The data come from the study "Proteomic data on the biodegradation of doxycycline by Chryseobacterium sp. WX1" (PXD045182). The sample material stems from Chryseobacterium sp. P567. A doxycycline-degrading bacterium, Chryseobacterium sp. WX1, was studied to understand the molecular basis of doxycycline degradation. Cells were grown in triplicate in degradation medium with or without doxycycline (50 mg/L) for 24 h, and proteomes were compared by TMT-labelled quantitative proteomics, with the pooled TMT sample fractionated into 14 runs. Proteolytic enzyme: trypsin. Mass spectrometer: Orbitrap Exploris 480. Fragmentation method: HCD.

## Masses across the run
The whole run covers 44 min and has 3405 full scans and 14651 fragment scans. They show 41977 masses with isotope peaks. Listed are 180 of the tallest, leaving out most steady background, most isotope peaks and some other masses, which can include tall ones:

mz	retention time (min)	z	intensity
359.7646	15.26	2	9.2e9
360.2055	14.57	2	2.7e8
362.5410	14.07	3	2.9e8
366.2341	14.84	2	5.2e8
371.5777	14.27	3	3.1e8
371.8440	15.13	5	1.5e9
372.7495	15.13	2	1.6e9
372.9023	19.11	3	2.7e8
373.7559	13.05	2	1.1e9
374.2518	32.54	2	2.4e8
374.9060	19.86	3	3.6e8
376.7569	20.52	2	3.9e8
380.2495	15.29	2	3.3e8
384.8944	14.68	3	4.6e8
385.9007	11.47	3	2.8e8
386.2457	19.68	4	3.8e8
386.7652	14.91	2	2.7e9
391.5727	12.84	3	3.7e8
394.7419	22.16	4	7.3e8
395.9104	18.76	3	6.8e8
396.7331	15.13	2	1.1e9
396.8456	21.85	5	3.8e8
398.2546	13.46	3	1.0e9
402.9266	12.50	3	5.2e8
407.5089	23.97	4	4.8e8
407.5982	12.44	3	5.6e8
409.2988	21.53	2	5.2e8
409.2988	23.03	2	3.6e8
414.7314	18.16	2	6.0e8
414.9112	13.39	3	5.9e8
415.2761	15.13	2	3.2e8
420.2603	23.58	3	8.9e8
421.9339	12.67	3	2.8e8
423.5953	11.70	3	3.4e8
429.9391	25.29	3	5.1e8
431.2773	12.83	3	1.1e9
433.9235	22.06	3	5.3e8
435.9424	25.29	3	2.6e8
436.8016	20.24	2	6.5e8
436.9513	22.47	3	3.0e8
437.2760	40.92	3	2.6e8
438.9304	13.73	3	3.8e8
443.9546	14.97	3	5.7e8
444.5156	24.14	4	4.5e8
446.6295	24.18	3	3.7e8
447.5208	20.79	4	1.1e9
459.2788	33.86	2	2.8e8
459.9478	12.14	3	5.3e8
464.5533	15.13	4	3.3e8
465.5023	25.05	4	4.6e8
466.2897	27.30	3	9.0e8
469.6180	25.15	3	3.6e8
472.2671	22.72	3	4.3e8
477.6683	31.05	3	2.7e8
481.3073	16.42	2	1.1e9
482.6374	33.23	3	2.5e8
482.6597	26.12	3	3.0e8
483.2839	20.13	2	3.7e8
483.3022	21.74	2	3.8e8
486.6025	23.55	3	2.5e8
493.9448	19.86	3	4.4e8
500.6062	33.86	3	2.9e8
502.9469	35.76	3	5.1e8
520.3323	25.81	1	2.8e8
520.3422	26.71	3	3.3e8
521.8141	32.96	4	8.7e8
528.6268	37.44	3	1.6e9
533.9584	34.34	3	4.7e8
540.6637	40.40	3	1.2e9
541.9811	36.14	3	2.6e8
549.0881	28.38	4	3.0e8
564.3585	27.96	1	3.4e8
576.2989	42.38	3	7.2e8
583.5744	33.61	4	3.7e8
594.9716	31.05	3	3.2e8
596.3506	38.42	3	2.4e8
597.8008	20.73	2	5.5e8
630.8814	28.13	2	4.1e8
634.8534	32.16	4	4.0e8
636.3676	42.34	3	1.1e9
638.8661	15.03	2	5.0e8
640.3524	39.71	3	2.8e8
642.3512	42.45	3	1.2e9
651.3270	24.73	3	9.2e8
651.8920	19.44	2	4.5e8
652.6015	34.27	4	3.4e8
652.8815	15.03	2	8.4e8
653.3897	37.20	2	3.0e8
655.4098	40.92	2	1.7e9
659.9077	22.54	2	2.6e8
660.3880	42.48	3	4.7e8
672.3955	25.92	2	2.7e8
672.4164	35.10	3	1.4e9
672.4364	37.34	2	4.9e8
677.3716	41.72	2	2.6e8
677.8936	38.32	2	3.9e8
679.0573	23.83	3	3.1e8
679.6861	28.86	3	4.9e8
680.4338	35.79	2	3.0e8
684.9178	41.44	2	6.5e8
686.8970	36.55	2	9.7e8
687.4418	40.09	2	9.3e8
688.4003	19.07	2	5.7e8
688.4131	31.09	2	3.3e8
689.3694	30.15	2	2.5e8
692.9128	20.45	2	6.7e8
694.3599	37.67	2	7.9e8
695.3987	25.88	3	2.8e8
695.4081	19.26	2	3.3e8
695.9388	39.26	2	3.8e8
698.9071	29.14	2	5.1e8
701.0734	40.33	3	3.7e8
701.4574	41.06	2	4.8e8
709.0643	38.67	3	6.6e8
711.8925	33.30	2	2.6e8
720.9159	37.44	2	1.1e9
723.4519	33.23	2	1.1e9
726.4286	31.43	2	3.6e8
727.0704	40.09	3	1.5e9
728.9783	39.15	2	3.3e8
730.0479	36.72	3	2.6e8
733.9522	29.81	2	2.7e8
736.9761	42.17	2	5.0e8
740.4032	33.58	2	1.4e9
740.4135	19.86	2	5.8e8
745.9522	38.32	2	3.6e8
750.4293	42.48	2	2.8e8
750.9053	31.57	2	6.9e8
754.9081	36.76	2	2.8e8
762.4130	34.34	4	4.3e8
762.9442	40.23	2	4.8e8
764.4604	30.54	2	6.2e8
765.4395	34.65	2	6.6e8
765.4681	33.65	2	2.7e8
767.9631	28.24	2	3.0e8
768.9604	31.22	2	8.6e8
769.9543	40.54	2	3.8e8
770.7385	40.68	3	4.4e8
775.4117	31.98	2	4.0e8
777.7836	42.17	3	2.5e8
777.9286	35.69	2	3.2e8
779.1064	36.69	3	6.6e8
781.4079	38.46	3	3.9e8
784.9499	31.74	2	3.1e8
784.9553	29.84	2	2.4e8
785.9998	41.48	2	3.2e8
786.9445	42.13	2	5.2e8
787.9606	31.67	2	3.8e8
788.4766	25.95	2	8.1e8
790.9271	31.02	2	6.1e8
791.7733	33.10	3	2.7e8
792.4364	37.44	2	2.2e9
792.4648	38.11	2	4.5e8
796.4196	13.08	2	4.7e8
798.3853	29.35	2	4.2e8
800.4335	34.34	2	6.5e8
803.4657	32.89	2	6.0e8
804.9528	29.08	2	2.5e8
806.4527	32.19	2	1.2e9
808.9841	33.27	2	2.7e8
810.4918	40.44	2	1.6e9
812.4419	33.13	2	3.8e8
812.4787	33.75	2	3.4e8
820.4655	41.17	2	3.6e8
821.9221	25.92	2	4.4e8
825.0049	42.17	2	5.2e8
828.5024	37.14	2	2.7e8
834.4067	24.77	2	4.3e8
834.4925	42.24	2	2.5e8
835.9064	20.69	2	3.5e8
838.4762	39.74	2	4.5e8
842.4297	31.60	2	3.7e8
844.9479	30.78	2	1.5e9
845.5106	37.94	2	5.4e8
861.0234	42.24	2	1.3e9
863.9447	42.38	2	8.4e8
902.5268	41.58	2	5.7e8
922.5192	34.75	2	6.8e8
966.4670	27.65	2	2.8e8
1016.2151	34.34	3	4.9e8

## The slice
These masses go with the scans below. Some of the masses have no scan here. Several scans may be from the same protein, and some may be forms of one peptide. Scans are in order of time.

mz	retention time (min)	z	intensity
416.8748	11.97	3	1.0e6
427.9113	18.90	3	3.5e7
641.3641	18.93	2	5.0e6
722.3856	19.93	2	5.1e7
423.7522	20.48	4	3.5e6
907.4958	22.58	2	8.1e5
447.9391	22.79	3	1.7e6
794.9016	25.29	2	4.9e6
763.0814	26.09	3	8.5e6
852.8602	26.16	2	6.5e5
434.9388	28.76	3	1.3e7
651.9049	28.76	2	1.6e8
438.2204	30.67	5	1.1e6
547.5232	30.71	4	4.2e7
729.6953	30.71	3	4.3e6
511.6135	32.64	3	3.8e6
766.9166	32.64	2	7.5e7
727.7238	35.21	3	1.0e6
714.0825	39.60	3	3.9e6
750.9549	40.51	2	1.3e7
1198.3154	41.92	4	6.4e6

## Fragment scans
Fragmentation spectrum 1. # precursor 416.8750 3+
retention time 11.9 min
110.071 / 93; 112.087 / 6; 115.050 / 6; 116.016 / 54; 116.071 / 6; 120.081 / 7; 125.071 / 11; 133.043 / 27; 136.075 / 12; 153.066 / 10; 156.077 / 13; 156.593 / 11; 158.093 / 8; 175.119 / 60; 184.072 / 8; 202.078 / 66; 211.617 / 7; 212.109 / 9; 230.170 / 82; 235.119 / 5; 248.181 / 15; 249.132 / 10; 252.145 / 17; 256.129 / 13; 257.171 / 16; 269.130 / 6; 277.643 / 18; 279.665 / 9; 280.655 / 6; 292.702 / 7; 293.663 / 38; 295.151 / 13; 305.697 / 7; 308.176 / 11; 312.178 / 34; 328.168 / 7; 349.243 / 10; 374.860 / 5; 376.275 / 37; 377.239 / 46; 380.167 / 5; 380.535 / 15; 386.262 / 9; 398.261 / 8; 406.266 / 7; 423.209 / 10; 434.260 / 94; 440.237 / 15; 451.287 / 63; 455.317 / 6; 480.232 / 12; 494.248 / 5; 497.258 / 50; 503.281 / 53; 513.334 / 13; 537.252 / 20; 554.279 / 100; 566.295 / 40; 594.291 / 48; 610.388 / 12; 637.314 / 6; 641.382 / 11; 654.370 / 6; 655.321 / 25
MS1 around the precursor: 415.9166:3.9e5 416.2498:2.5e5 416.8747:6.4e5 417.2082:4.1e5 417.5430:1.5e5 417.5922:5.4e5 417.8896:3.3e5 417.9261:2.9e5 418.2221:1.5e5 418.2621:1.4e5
Ranked matches:
- [TMT6plex]-FGC[Carbamidomethyl]TGGQHR 99%
From: ATP-binding protein (EU348_17585, A0A411DRD4, Chryseobacterium indologenes)
Annotated peaks: 175.119: y1 | 312.178: y2 | 156.593: y2^2 | 440.237: y3 | 497.258: y4 | 249.132: y4^2 | 554.279: y5 | 277.643: y5^2 | 655.321: y6 | 328.168: y6^2 | 377.239: b1 | 434.260: b2 | 594.291: b3 | 158.093: y1-NH3 | 295.151: y2-NH3 | 423.209: y3-NH3 | 212.109: y3-NH3^2 | 480.232: y4-NH3 | 537.252: y5-NH3 | 269.130: y5-NH3^2 | 637.314: y6-H2O | 349.243: a1 | 406.266: a2 | 566.295: a3 | 115.050: GG internal | 380.167: GGQH internal | 110.071: immonium H | 112.087: immonium R-NH3 | 120.081: immonium F | 133.043: immonium C(cam) | 230.170: whole tag

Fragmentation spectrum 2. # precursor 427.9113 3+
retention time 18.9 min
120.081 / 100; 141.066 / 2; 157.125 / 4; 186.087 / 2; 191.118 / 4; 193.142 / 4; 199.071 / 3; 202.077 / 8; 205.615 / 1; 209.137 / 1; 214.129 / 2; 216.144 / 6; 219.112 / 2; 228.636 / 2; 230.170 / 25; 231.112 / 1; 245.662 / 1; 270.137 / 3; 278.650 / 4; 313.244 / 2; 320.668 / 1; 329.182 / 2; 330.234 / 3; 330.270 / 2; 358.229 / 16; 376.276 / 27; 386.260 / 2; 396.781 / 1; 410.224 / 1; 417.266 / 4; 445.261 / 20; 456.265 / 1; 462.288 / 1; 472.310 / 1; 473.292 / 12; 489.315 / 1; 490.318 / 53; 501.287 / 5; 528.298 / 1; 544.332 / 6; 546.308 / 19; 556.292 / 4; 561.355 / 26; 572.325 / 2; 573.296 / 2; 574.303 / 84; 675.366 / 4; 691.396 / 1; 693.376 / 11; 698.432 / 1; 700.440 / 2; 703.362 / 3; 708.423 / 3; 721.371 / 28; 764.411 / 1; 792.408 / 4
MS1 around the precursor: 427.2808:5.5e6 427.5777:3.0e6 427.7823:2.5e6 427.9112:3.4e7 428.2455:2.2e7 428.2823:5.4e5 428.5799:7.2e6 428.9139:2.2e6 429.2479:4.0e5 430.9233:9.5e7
Ranked matches:
- [TMT6plex]-QSEFANK[TMT6plex] 99%
From: Gliding motility protein GldL (gldL, A0A1Z3W8F2, Chryseobacterium indologenes)
Annotated peaks: 376.276: y1 | 490.318: y2 | 245.662: y2^2 | 561.355: y3 | 708.423: y4 | 358.229: b1 | 445.261: b2 | 574.303: b3 | 721.371: b4 | 792.408: b5 | 472.310: y2-H2O | 473.292: y2-NH3 | 544.332: y3-NH3 | 691.396: y4-NH3 | 556.292: b3-H2O | 703.362: b4-H2O | 330.234: a1 | 417.266: a2 | 546.308: a3 | 693.376: a4 | 764.411: a5 | 186.087: AN internal | 191.118: FA-CO internal | 219.112: FA internal | 120.081: immonium F | 230.170: whole tag

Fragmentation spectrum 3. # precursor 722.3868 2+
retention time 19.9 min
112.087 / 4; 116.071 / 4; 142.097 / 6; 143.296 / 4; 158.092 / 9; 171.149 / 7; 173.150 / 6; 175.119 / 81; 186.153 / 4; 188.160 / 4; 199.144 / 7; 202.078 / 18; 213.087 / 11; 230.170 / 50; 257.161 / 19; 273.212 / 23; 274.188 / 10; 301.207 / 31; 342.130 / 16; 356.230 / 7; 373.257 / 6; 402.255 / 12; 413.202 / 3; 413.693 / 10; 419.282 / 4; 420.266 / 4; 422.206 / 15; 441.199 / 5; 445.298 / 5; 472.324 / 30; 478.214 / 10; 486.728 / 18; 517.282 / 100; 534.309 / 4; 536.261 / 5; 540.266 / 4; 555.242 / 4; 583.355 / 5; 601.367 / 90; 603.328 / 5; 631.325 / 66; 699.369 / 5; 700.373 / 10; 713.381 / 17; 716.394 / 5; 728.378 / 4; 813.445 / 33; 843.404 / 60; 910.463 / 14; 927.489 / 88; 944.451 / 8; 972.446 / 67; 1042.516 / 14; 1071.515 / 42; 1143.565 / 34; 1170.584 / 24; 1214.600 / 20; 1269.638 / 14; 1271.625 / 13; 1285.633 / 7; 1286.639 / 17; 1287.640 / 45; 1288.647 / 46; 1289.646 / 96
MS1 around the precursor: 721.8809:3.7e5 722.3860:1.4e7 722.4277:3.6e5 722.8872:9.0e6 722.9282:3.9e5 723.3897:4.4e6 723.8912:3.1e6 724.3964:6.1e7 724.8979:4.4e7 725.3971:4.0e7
Ranked matches:
- [TMT6plex]-ATDNPDEVVVR 99%
From: Phosphoribosylaminoimidazole-succinocarboxamide synthase (purC, A0A5R9PVF7, Chryseobacterium indologenes)
Annotated peaks: 175.119: y1 | 274.188: y2 | 373.257: y3 | 472.324: y4 | 601.367: y5 | 716.394: y6 | 813.445: y7 | 927.489: y8 | 1042.516: y9 | 1143.565: y10 | 301.207: b1 | 402.255: b2 | 517.282: b3 | 631.325: b4 | 728.378: b5 | 843.404: b6 | 972.446: b7 | 1071.515: b8 | 1170.584: b9 | 158.092: y1-NH3 | 257.161: y2-NH3 | 356.230: y3-NH3 | 583.355: y5-H2O | 699.369: y6-NH3 | 910.463: y8-NH3 | 273.212: a1 | 603.328: a4 | 944.451: a7 | 713.381: parent-H2O^2 | 171.149: VV-CO internal | 199.144: VV internal | 213.087: PD internal | 342.130: PDE internal | 441.199: PDEV internal | 540.266: PDEVV internal | 112.087: immonium R-NH3 | 230.170: whole tag

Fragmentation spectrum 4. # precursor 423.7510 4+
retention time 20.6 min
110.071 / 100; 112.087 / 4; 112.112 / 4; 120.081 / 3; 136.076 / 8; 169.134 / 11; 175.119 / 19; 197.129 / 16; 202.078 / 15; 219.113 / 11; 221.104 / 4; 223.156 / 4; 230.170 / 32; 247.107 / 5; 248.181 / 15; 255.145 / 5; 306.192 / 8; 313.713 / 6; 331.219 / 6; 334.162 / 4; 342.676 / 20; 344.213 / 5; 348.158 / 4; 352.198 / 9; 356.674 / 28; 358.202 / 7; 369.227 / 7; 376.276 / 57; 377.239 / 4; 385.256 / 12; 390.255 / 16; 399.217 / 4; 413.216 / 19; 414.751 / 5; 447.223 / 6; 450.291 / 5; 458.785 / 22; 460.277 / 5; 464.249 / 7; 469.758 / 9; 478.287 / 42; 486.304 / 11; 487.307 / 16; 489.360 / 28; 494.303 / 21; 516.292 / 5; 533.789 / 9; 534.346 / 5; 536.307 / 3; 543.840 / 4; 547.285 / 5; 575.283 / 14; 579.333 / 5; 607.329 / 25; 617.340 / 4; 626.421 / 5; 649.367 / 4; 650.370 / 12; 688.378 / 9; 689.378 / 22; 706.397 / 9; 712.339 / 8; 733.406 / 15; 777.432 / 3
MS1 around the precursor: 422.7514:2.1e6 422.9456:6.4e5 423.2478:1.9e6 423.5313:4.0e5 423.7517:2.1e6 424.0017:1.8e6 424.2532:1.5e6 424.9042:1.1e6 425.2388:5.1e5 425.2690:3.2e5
Ranked matches:
- [TMT6plex]-GC[Carbamidomethyl]QHLLQHLK[TMT6plex] 99%
From: LD-carboxypeptidase (EU348_19180, A0A411DS46, Chryseobacterium indologenes)
Annotated peaks: 376.276: y1 | 489.360: y2 | 626.421: y3 | 313.713: y3^2 | 447.223: b2 | 575.283: b3 | 712.339: b4 | 356.674: b4^2 | 413.216: b5^2 | 469.758: b6^2 | 533.789: b7^2 | 369.227: y4-NH3^2 | 348.158: b4-NH3^2 | 547.285: a3 | 110.071: immonium H | 230.170: whole tag

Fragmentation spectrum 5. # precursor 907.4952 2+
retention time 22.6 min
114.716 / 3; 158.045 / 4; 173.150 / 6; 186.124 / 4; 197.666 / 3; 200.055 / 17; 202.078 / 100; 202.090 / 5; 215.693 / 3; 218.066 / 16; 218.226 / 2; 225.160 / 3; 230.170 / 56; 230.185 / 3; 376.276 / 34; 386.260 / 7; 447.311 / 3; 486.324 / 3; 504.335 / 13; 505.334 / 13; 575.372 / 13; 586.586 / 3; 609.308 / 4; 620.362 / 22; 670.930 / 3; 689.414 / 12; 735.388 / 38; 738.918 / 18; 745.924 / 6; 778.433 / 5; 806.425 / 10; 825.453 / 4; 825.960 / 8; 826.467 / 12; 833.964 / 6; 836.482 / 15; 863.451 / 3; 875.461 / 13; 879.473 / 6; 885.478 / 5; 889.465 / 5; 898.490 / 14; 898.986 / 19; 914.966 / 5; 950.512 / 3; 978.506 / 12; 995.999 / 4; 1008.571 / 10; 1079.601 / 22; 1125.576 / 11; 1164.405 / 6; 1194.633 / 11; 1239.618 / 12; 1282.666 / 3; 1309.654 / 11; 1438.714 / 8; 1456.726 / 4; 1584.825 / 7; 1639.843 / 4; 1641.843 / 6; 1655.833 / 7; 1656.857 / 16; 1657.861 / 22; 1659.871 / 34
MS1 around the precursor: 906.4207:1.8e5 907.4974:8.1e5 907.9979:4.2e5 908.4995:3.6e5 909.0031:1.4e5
Ranked matches:
- FK[TMT6plex]DDATAFNAQK[TMT6plex] 99%
From: Phosphoribosylaminoimidazole-succinocarboxamide synthase (purC, A0A5R9PVF7, Chryseobacterium indologenes)
Annotated peaks: 376.276: y1 | 504.335: y2 | 575.372: y3 | 689.414: y4 | 836.482: y5 | 1008.571: y7 | 1079.601: y8 | 1194.633: y9 | 1309.654: y10 | 833.964: y11^2 | 505.334: b2 | 620.362: b3 | 735.388: b4 | 806.425: b5 | 978.506: b7 | 1125.576: b8 | 1239.618: b9 | 1438.714: b11 | 486.324: y2-H2O | 825.453: y11-NH3^2 | 889.465: b6-H2O | 778.433: a5 | 950.512: a7 | 898.490: parent-H2O^2 | 898.986: parent-NH3^2 | 230.170: whole tag | 825.960: y11-NH3^2+i | 826.467: y11-NH3^2+2i

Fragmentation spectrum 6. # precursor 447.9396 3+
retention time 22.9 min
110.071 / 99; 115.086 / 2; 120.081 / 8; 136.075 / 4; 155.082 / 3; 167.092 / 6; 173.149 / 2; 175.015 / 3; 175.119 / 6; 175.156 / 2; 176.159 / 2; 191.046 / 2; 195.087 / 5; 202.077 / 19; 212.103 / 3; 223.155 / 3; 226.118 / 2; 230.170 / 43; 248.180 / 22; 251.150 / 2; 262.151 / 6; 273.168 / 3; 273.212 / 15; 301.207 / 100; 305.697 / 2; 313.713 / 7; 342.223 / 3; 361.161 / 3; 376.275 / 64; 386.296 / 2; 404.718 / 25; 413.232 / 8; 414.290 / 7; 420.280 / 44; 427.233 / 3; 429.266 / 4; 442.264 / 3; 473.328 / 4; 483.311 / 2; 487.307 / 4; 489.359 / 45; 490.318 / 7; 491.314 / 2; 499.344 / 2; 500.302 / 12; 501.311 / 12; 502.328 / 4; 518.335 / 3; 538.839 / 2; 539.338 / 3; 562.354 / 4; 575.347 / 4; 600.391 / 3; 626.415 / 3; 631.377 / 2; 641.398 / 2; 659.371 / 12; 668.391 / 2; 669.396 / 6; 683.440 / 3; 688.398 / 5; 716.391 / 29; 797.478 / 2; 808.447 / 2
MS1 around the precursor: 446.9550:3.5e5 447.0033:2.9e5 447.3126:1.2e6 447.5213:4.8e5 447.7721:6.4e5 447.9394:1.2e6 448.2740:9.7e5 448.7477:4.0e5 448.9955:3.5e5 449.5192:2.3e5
Ranked matches:
- [TMT6plex]-AFPNGHIK[TMT6plex] 99%
From: LD-carboxypeptidase (EU348_19180, A0A411DS46, Chryseobacterium indologenes)
Annotated peaks: 376.275: y1 | 489.359: y2 | 626.415: y3 | 313.713: y3^2 | 683.440: y4 | 342.223: y4^2 | 797.478: y5 | 301.207: b1 | 659.371: b4 | 716.391: b5 | 427.233: b6^2 | 273.212: a1 | 420.280: a2 | 631.377: a4 | 688.398: a5 | 442.264: parent-NH3^3 | 167.092: GH-CO internal | 195.087: GH internal | 212.103: PN internal | 223.155: HI-CO internal | 251.150: HI internal | 110.071: immonium H | 120.081: immonium F | 230.170: whole tag

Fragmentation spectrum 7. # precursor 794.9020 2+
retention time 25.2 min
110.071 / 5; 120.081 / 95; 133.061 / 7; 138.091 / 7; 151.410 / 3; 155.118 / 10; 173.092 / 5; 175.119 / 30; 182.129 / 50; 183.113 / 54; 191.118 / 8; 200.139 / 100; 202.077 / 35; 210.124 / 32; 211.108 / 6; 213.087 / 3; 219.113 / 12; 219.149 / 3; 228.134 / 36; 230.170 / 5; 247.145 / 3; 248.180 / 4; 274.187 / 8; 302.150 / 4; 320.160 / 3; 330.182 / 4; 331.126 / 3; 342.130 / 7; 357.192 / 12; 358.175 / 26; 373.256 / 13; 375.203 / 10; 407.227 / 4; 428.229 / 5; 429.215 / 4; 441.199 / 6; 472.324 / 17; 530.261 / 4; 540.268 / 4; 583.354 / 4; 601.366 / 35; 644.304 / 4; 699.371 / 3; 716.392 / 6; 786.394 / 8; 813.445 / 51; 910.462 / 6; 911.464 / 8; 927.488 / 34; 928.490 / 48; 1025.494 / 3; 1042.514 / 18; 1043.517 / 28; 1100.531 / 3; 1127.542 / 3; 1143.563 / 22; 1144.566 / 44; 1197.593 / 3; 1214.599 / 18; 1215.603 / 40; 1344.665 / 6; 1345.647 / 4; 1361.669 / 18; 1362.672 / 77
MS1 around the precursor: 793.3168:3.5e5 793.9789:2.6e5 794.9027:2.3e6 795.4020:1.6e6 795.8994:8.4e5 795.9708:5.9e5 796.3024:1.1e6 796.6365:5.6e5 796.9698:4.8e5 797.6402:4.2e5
Compared with scan 3, this peptide measures about 145.03 Da heavier. Recurring here: scan 3's y3, y4, y5, y6, y7, y8, y9 and y10.
Ranked matches:
- QVFATDNPDEVVVR 99%
From: Phosphoribosylaminoimidazole-succinocarboxamide synthase (purC, A0A5R9PVF7, Chryseobacterium indologenes)
Annotated peaks: 175.119: y1 | 274.187: y2 | 373.256: y3 | 472.324: y4 | 601.366: y5 | 716.392: y6 | 813.445: y7 | 407.227: y7^2 | 927.488: y8 | 1042.514: y9 | 1143.563: y10 | 1214.599: y11 | 1361.669: y12 | 228.134: b2 | 375.203: b3 | 583.354: y5-H2O | 699.371: y6-NH3 | 910.462: y8-NH3 | 1025.494: y9-NH3 | 210.124: b2-H2O | 211.108: b2-NH3 | 357.192: b3-H2O | 358.175: b3-NH3 | 428.229: b4-H2O | 429.215: b4-NH3 | 530.261: b5-NH3 | 644.304: b6-H2O | 200.139: a2 | 786.394: parent-NH3^2 | 173.092: AT internal | 191.118: FA-CO internal | 213.087: PD internal | 219.113: FA internal | 219.149: VF-CO internal | 247.145: VF internal | 302.150: FAT-H2O internal | 320.160: FAT internal | 331.126: TDN internal | 342.130: PDE internal | 441.199: PDEV internal | 540.268: PDEVV internal | 120.081: immonium F

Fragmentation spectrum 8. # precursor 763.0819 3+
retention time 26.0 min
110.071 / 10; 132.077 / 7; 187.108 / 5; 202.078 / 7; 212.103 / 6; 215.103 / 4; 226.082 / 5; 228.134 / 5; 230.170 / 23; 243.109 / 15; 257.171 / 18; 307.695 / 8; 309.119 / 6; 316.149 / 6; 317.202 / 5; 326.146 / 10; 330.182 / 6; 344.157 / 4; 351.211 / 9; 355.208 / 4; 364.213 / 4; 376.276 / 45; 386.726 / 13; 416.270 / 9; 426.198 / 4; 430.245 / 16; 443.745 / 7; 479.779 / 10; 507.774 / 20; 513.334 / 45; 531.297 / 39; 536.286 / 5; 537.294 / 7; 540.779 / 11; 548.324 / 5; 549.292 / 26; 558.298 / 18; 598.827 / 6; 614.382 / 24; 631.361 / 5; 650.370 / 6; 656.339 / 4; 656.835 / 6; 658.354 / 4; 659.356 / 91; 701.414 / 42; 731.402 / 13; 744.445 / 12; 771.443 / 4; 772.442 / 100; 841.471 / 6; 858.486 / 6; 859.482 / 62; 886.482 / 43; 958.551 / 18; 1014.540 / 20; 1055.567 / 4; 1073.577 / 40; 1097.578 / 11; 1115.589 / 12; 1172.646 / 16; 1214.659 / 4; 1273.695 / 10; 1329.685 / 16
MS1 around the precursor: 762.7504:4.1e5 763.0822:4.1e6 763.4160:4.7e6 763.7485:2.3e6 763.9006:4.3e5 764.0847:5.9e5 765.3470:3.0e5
Ranked matches:
- [TMT6plex]-SVDQINQTVDVSASTHK[TMT6plex] 99%
From: Gliding motility protein GldL (gldL, A0A1Z3W8F2, Chryseobacterium indologenes)
Annotated peaks: 376.276: y1 | 513.334: y2 | 257.171: y2^2 | 614.382: y3 | 307.695: y3^2 | 701.414: y4 | 351.211: y4^2 | 386.726: y5^2 | 859.482: y6 | 430.245: y6^2 | 958.551: y7 | 479.779: y7^2 | 1073.577: y8 | 537.294: y8^2 | 1172.646: y9 | 1273.695: y10 | 317.202: b1 | 416.270: b2 | 531.297: b3 | 659.356: b4 | 772.442: b5 | 886.482: b6 | 1014.540: b7 | 1115.589: b8 | 1214.659: b9 | 1329.685: b10 | 841.471: y6-H2O | 1055.567: y8-H2O | 1097.578: b8-H2O | 631.361: a4 | 744.445: a5 | 858.486: a6 | 187.108: VS internal | 215.103: VD internal | 228.134: IN internal | 243.109: NQ internal | 316.149: TVD internal | 326.146: STH internal | 344.157: NQT internal | 110.071: immonium H | 230.170: whole tag

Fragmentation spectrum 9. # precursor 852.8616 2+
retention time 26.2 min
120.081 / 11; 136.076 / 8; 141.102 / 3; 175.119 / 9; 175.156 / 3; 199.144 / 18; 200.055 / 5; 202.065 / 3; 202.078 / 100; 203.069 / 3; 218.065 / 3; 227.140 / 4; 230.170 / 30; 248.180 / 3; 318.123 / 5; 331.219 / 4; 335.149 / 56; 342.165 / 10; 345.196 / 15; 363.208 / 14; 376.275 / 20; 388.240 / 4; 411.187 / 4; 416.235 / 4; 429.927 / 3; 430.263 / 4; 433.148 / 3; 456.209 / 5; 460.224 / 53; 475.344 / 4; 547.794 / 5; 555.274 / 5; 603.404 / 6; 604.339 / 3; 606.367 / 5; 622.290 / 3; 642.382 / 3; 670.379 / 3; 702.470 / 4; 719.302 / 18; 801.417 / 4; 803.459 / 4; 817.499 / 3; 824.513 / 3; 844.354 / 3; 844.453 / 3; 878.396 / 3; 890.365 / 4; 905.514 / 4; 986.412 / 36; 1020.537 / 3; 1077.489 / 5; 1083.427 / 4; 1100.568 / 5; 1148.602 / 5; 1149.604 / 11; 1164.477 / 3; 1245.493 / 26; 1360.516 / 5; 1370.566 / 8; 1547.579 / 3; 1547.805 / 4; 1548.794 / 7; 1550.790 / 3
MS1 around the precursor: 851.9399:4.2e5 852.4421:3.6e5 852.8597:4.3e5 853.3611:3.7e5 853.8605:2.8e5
Ranked matches:
- [TMT6plex]-DN[Deamidated]SGN[Deamidated]GGGFAFDC[Carbamidomethyl]R 60%
From: ATP-binding protein (EU348_17585, A0A411DRD4, Chryseobacterium indologenes), if the peptide is right
Annotated peaks: 175.119: y1 | 335.149: y2 | 986.412: y9 | 1245.493: y12 | 1360.516: y13 | 345.196: b1 | 460.224: b2 | 719.302: b5 | 890.365: b8 | 1370.566: b12 | 318.123: y2-NH3 | 433.148: y3-NH3 | 1083.427: y10-H2O | 120.081: immonium F | 230.170: whole tag

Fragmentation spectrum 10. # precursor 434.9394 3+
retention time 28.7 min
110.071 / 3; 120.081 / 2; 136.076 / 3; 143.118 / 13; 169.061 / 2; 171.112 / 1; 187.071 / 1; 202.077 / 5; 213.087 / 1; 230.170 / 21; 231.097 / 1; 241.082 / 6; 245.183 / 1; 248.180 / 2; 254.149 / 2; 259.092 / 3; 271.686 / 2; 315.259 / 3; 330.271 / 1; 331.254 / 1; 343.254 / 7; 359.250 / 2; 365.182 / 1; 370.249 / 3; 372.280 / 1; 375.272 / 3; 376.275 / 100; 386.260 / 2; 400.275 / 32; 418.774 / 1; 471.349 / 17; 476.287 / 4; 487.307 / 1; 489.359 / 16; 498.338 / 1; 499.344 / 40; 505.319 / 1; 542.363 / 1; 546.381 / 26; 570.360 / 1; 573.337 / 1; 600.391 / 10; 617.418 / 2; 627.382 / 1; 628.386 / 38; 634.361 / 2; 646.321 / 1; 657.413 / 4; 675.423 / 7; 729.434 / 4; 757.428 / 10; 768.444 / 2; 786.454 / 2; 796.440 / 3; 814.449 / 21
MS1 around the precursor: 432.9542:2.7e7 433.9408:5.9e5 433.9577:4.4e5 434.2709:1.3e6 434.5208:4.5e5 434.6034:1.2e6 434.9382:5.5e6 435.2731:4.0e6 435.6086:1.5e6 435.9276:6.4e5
Ranked matches:
- [TMT6plex]-LGVEEGIK[TMT6plex] 99%
From: Phosphoribosylaminoimidazole-succinocarboxamide synthase (purC, A0A5R9PVF7, Chryseobacterium indologenes)
Annotated peaks: 376.275: y1 | 489.359: y2 | 245.183: y2^2 | 546.381: y3 | 675.423: y4 | 343.254: b1 | 400.275: b2 | 499.344: b3 | 628.386: b4 | 757.428: b5 | 814.449: b6 | 359.250: y1-NH3 | 657.413: y4-H2O | 786.454: y5-H2O | 796.440: b6-H2O | 315.259: a1 | 372.280: a2 | 471.349: a3 | 600.391: a4 | 729.434: a5 | 143.118: GI-CO internal | 169.061: EG-H2O internal | 171.112: GI internal | 187.071: EG internal | 231.097: EE-CO internal | 241.082: EE-H2O internal | 259.092: EE internal | 230.170: whole tag

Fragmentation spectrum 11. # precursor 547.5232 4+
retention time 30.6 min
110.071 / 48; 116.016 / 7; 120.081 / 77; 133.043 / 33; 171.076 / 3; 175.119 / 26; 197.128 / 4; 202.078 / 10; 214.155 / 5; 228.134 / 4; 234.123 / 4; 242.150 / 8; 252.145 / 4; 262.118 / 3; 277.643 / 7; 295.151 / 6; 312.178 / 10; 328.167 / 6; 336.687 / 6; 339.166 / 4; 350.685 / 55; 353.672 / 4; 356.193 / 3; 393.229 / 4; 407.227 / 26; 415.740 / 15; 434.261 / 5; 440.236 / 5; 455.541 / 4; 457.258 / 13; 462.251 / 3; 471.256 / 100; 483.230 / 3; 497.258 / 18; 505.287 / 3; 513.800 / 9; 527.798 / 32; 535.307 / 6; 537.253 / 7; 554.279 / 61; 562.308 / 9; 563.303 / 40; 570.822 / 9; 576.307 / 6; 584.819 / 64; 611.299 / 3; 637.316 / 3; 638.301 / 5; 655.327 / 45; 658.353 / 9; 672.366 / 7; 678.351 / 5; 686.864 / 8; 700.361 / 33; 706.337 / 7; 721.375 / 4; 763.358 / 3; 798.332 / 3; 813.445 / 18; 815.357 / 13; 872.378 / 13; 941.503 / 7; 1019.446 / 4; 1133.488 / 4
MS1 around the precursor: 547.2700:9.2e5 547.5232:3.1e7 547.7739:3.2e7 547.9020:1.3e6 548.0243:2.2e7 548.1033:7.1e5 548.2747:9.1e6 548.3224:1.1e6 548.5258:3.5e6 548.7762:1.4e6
Against scan 1, the neutral mass is about 938.46 Da heavier. The peaks in common include that scan's y1, y2, y3, y4, y5, y5^2, y6 and y6^2.
Ranked matches:
- [TMT6plex]-GFEHLQINFGC[Carbamidomethyl]TGGQHR 99%
From: ATP-binding protein (EU348_17585, A0A411DRD4, Chryseobacterium indologenes)
Annotated peaks: 175.119: y1 | 312.178: y2 | 440.236: y3 | 497.258: y4 | 554.279: y5 | 277.643: y5^2 | 655.327: y6 | 328.167: y6^2 | 815.357: y7 | 872.378: y8 | 1019.446: y9 | 1133.488: y10 | 434.261: b2 | 563.303: b3 | 700.361: b4 | 350.685: b4^2 | 813.445: b5 | 407.227: b5^2 | 941.503: b6 | 471.256: b6^2 | 527.798: b7^2 | 584.819: b8^2 | 658.353: b9^2 | 686.864: b10^2 | 295.151: y2-NH3 | 537.253: y5-NH3 | 637.316: y6-H2O | 638.301: y6-NH3 | 798.332: y7-NH3 | 462.251: b6-H2O^2 | 576.307: b8-NH3^2 | 678.351: b10-NH3^2 | 535.307: a3 | 672.366: a4 | 214.155: LQ-CO internal | 228.134: IN internal | 234.123: NF-CO internal | 242.150: LQ internal | 262.118: NF internal | 356.193: QIN internal | 110.071: immonium H | 120.081: immonium F | 133.043: immonium C(cam)

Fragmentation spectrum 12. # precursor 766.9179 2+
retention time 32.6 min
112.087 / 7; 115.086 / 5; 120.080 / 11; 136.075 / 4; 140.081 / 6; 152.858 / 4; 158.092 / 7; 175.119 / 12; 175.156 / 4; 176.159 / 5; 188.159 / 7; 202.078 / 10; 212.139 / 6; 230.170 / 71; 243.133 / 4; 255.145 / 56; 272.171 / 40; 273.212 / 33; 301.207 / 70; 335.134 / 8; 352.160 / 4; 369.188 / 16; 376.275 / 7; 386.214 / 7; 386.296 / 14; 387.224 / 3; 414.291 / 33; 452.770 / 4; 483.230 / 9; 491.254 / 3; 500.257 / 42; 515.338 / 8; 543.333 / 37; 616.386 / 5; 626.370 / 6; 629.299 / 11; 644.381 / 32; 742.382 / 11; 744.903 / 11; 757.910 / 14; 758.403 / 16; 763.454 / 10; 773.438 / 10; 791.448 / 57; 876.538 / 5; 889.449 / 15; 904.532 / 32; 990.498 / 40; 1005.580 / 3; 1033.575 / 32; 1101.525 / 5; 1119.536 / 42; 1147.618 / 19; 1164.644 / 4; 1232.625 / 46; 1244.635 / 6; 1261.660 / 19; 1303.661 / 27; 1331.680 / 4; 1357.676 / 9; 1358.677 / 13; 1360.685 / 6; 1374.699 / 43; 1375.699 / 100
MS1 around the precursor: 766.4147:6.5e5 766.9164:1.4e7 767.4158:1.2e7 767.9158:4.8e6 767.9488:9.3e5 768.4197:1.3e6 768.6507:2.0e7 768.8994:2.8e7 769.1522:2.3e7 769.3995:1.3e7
Ranked matches:
- [TMT6plex]-AIETFIENNPR 99%
From: Uncharacterized protein (EG352_14085, A0AAD0YTR5, Chryseobacterium indologenes)
Annotated peaks: 175.119: y1 | 272.171: y2 | 386.214: y3 | 500.257: y4 | 629.299: y5 | 742.382: y6 | 889.449: y7 | 990.498: y8 | 1119.536: y9 | 1232.625: y10 | 301.207: b1 | 414.291: b2 | 543.333: b3 | 644.381: b4 | 791.448: b5 | 904.532: b6 | 1033.575: b7 | 1147.618: b8 | 1261.660: b9 | 158.092: y1-NH3 | 255.145: y2-NH3 | 369.188: y3-NH3 | 483.230: y4-NH3 | 1101.525: y9-H2O | 626.370: b4-H2O | 773.438: b5-H2O | 1244.635: b9-NH3 | 273.212: a1 | 386.296: a2 | 515.338: a3 | 616.386: a4 | 763.454: a5 | 876.538: a6 | 1005.580: a7 | 757.910: parent-H2O^2 | 758.403: parent-NH3^2 | 243.133: IE internal | 112.087: immonium R-NH3 | 120.080: immonium F | 230.170: whole tag

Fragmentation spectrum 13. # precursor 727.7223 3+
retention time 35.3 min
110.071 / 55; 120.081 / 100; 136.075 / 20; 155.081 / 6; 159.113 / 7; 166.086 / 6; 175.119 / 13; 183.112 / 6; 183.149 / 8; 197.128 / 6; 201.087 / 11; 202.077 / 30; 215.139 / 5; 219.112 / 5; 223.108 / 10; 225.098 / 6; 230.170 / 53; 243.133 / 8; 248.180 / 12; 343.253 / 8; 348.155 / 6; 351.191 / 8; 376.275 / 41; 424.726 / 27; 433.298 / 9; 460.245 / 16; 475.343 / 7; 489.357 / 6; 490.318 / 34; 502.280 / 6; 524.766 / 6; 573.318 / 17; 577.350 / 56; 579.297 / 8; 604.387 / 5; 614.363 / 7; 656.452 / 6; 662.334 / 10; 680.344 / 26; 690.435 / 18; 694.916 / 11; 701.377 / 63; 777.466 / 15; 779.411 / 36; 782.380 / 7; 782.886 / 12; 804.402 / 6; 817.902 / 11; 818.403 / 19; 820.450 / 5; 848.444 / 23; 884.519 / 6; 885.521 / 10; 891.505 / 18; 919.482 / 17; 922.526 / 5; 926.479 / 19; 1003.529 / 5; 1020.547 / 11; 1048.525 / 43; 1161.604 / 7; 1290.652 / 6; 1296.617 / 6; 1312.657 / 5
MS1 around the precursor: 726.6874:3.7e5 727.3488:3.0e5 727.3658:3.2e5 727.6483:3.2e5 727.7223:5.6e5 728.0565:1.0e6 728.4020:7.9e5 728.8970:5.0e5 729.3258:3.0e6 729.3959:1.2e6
Ranked matches:
- [TMT6plex]-NTGAQFAELENSLSNK[TMT6plex] 99%
From: Gliding motility protein GldL (gldL, A0A1Z3W8F2, Chryseobacterium indologenes)
Annotated peaks: 376.275: y1 | 490.318: y2 | 577.350: y3 | 690.435: y4 | 777.466: y5 | 891.505: y6 | 1020.547: y7 | 502.280: b3 | 573.318: b4 | 701.377: b5 | 848.444: b6 | 919.482: b7 | 1048.525: b8 | 1161.604: b9 | 1290.652: b10 | 1003.529: y7-NH3 | 820.450: a6 | 201.087: AE internal | 215.139: EL-CO internal | 219.112: FA internal | 243.133: EL internal | 348.155: FAE internal | 120.081: immonium F | 230.170: whole tag

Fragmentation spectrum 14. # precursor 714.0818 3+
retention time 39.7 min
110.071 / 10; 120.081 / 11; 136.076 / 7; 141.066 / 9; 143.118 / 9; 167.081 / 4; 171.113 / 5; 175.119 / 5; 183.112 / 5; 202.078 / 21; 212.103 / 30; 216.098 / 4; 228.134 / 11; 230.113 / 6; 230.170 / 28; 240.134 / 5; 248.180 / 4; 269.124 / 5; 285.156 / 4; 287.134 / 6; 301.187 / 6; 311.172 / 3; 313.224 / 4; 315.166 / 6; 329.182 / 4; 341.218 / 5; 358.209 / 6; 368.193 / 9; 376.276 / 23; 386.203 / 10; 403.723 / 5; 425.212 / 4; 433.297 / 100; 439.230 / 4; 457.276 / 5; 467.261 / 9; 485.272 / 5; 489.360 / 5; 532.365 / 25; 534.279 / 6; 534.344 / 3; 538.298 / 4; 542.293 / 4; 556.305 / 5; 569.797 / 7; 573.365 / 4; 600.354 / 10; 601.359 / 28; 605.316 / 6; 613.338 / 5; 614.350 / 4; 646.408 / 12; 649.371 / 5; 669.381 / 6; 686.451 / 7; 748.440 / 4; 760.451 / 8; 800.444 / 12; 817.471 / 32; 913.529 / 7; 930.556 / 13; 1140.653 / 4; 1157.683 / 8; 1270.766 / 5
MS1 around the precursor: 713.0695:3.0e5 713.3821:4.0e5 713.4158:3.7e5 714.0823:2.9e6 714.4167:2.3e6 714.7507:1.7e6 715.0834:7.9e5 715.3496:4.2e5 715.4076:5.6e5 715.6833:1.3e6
Ranked matches:
- GTAVGVASGAVLGGILGNNVGK[TMT6plex] 50%
- GTAVGVASGAVIGGILGNNVGK[TMT6plex] 50%
The sequence fits with Ile and with Leu.
From: OmpA family protein (CRDW_37480, A0A1N7NAS6, Chryseobacterium gambrini)
Annotated peaks for the leading candidate: 376.276: y1 | 433.297: y2 | 532.365: y3 | 646.408: y4 | 760.451: y5 | 817.471: y6 | 930.556: y7 | 1157.683: y10 | 1270.766: y11 | 230.113: b3 | 329.182: b4 | 386.203: b5 | 485.272: b6 | 556.305: b7 | 800.444: y6-NH3 | 913.529: y7-NH3 | 1140.653: y10-NH3 | 141.066: b2-H2O | 212.103: b3-H2O | 311.172: b4-H2O | 368.193: b5-H2O | 467.261: b6-H2O | 538.298: b7-H2O | 301.187: a4 | 358.209: a5 | 457.276: a6 | 143.118: AV-CO internal | 171.113: AV internal | 216.098: ASG internal | 228.134: AVG internal | 285.156: LGN internal | 287.134: ASGA internal | 315.166: GVAS internal | 341.218: GAVL internal | 230.170: whole tag

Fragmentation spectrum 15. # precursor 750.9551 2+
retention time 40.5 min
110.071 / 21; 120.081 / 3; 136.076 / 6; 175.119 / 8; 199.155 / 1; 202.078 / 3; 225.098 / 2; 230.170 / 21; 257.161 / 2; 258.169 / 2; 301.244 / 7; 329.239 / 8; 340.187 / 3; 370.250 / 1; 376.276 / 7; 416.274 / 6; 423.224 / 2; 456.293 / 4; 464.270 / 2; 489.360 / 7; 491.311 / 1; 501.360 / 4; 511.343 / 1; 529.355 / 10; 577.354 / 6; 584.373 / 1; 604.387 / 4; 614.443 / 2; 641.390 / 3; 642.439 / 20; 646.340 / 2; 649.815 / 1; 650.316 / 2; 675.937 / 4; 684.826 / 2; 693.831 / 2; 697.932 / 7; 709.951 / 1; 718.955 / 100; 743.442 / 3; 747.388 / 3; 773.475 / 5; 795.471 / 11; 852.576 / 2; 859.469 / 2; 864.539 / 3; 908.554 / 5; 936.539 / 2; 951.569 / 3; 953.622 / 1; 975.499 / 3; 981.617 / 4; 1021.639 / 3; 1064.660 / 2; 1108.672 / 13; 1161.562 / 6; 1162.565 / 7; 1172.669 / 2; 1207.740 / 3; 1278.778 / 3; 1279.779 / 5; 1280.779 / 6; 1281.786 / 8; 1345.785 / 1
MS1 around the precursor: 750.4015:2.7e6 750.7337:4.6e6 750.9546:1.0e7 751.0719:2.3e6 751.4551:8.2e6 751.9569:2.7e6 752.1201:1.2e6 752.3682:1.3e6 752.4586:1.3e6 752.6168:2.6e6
Ranked matches:
- [TMT6plex]-VSIIPLEM[Oxidation]VVR 99%
From: Phosphoribosylaminoimidazole-succinocarboxamide synthase (purC, A0A5R9PVF7, Chryseobacterium indologenes)
Annotated peaks: 175.119: y1 | 859.469: y7 | 1172.669: y10 | 329.239: b1 | 416.274: b2 | 529.355: b3 | 642.439: b4 | 852.576: b6 | 981.617: b7 | 257.161: y2-NH3 | 456.293: y4-CH4SO | 795.471: y7-CH4SO | 908.554: y8-CH4SO | 1021.639: y9-CH4SO | 1108.672: y10-CH4SO | 511.343: b3-H2O | 1064.660: b8-CH4SO | 301.244: a1 | 501.360: a3 | 614.443: a4 | 953.622: a7 | 718.955: parent-CH4SO^2 | 230.170: whole tag
Another precursor seems to contribute: [TMT6plex]-WTETIDADHSLFDLK[TMT6plex], charge 3, m/z 750.40; its peaks: 376.276: y1 | 489.360: y2 | 604.387: y3 | 646.340: b3 | 747.388: b4 | 864.539: y5 | 951.569: y6 | 975.499: b6 | 1161.562: b8

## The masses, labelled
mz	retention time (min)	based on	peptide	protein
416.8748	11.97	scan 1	[TMT6plex]-FGC[Carbamidomethyl]TGGQHR	ATP-binding protein (A0A411DRD4)
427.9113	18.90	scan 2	[TMT6plex]-QSEFANK[TMT6plex]	gldL
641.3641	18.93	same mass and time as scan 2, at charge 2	[TMT6plex]-QSEFANK[TMT6plex]	gldL
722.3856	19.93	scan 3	[TMT6plex]-ATDNPDEVVVR	purC
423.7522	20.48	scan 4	[TMT6plex]-GC[Carbamidomethyl]QHLLQHLK[TMT6plex]	LD-carboxypeptidase (A0A411DS46)
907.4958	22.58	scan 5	FK[TMT6plex]DDATAFNAQK[TMT6plex]	purC
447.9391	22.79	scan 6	[TMT6plex]-AFPNGHIK[TMT6plex]	LD-carboxypeptidase (A0A411DS46)
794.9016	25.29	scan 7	QVFATDNPDEVVVR	purC
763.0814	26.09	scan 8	[TMT6plex]-SVDQINQTVDVSASTHK[TMT6plex]	gldL
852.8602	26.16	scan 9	[TMT6plex]-DN[Deamidated]SGN[Deamidated]GGGFAFDC[Carbamidomethyl]R (uncertain)	ATP-binding protein (A0A411DRD4), if the peptide is right
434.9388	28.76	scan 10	[TMT6plex]-LGVEEGIK[TMT6plex]	purC
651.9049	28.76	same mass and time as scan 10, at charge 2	[TMT6plex]-LGVEEGIK[TMT6plex]	purC
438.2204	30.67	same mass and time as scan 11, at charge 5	[TMT6plex]-GFEHLQINFGC[Carbamidomethyl]TGGQHR	ATP-binding protein (A0A411DRD4)
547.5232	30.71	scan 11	[TMT6plex]-GFEHLQINFGC[Carbamidomethyl]TGGQHR	ATP-binding protein (A0A411DRD4)
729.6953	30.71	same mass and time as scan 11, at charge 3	[TMT6plex]-GFEHLQINFGC[Carbamidomethyl]TGGQHR	ATP-binding protein (A0A411DRD4)
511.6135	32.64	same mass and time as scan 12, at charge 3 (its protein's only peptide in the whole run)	[TMT6plex]-AIETFIENNPR	Uncharacterized protein (A0AAD0YTR5) (rests on one peptide)
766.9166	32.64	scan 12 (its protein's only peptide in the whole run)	[TMT6plex]-AIETFIENNPR	Uncharacterized protein (A0AAD0YTR5) (rests on one peptide)
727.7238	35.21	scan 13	[TMT6plex]-NTGAQFAELENSLSNK[TMT6plex]	gldL
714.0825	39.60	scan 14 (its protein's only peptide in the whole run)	GTAVGVASGAVLGGILGNNVGK[TMT6plex] (I or L uncertain)	OmpA family protein (A0A1N7NAS6) (rests on one peptide)
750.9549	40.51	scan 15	[TMT6plex]-VSIIPLEM[Oxidation]VVR	purC
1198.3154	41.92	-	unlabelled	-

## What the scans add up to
- Scans 1 and 11: 2 peptides of ATP-binding protein (EU348_17585, A0A411DRD4, Chryseobacterium indologenes). These scans cover residues 85-101 of its 135 residues. Scan 9 may belong here too.
- Scans 2, 8 and 13: 3 peptides of Gliding motility protein GldL (gldL, A0A1Z3W8F2, Chryseobacterium indologenes). These scans cover residues 94-109, 137-153 and 182-188 of its 230 residues.
- Scans 3, 5, 7, 10 and 15: 5 peptides of Phosphoribosylaminoimidazole-succinocarboxamide synthase (purC, A0A5R9PVF7, Chryseobacterium indologenes). These scans cover residues 15-40, 85-95 and 106-113 of its 240 residues.
- Scans 4 and 6: 2 peptides of LD-carboxypeptidase (EU348_19180, A0A411DS46, Chryseobacterium indologenes). These scans cover residues 91-100 and 279-286 of its 309 residues.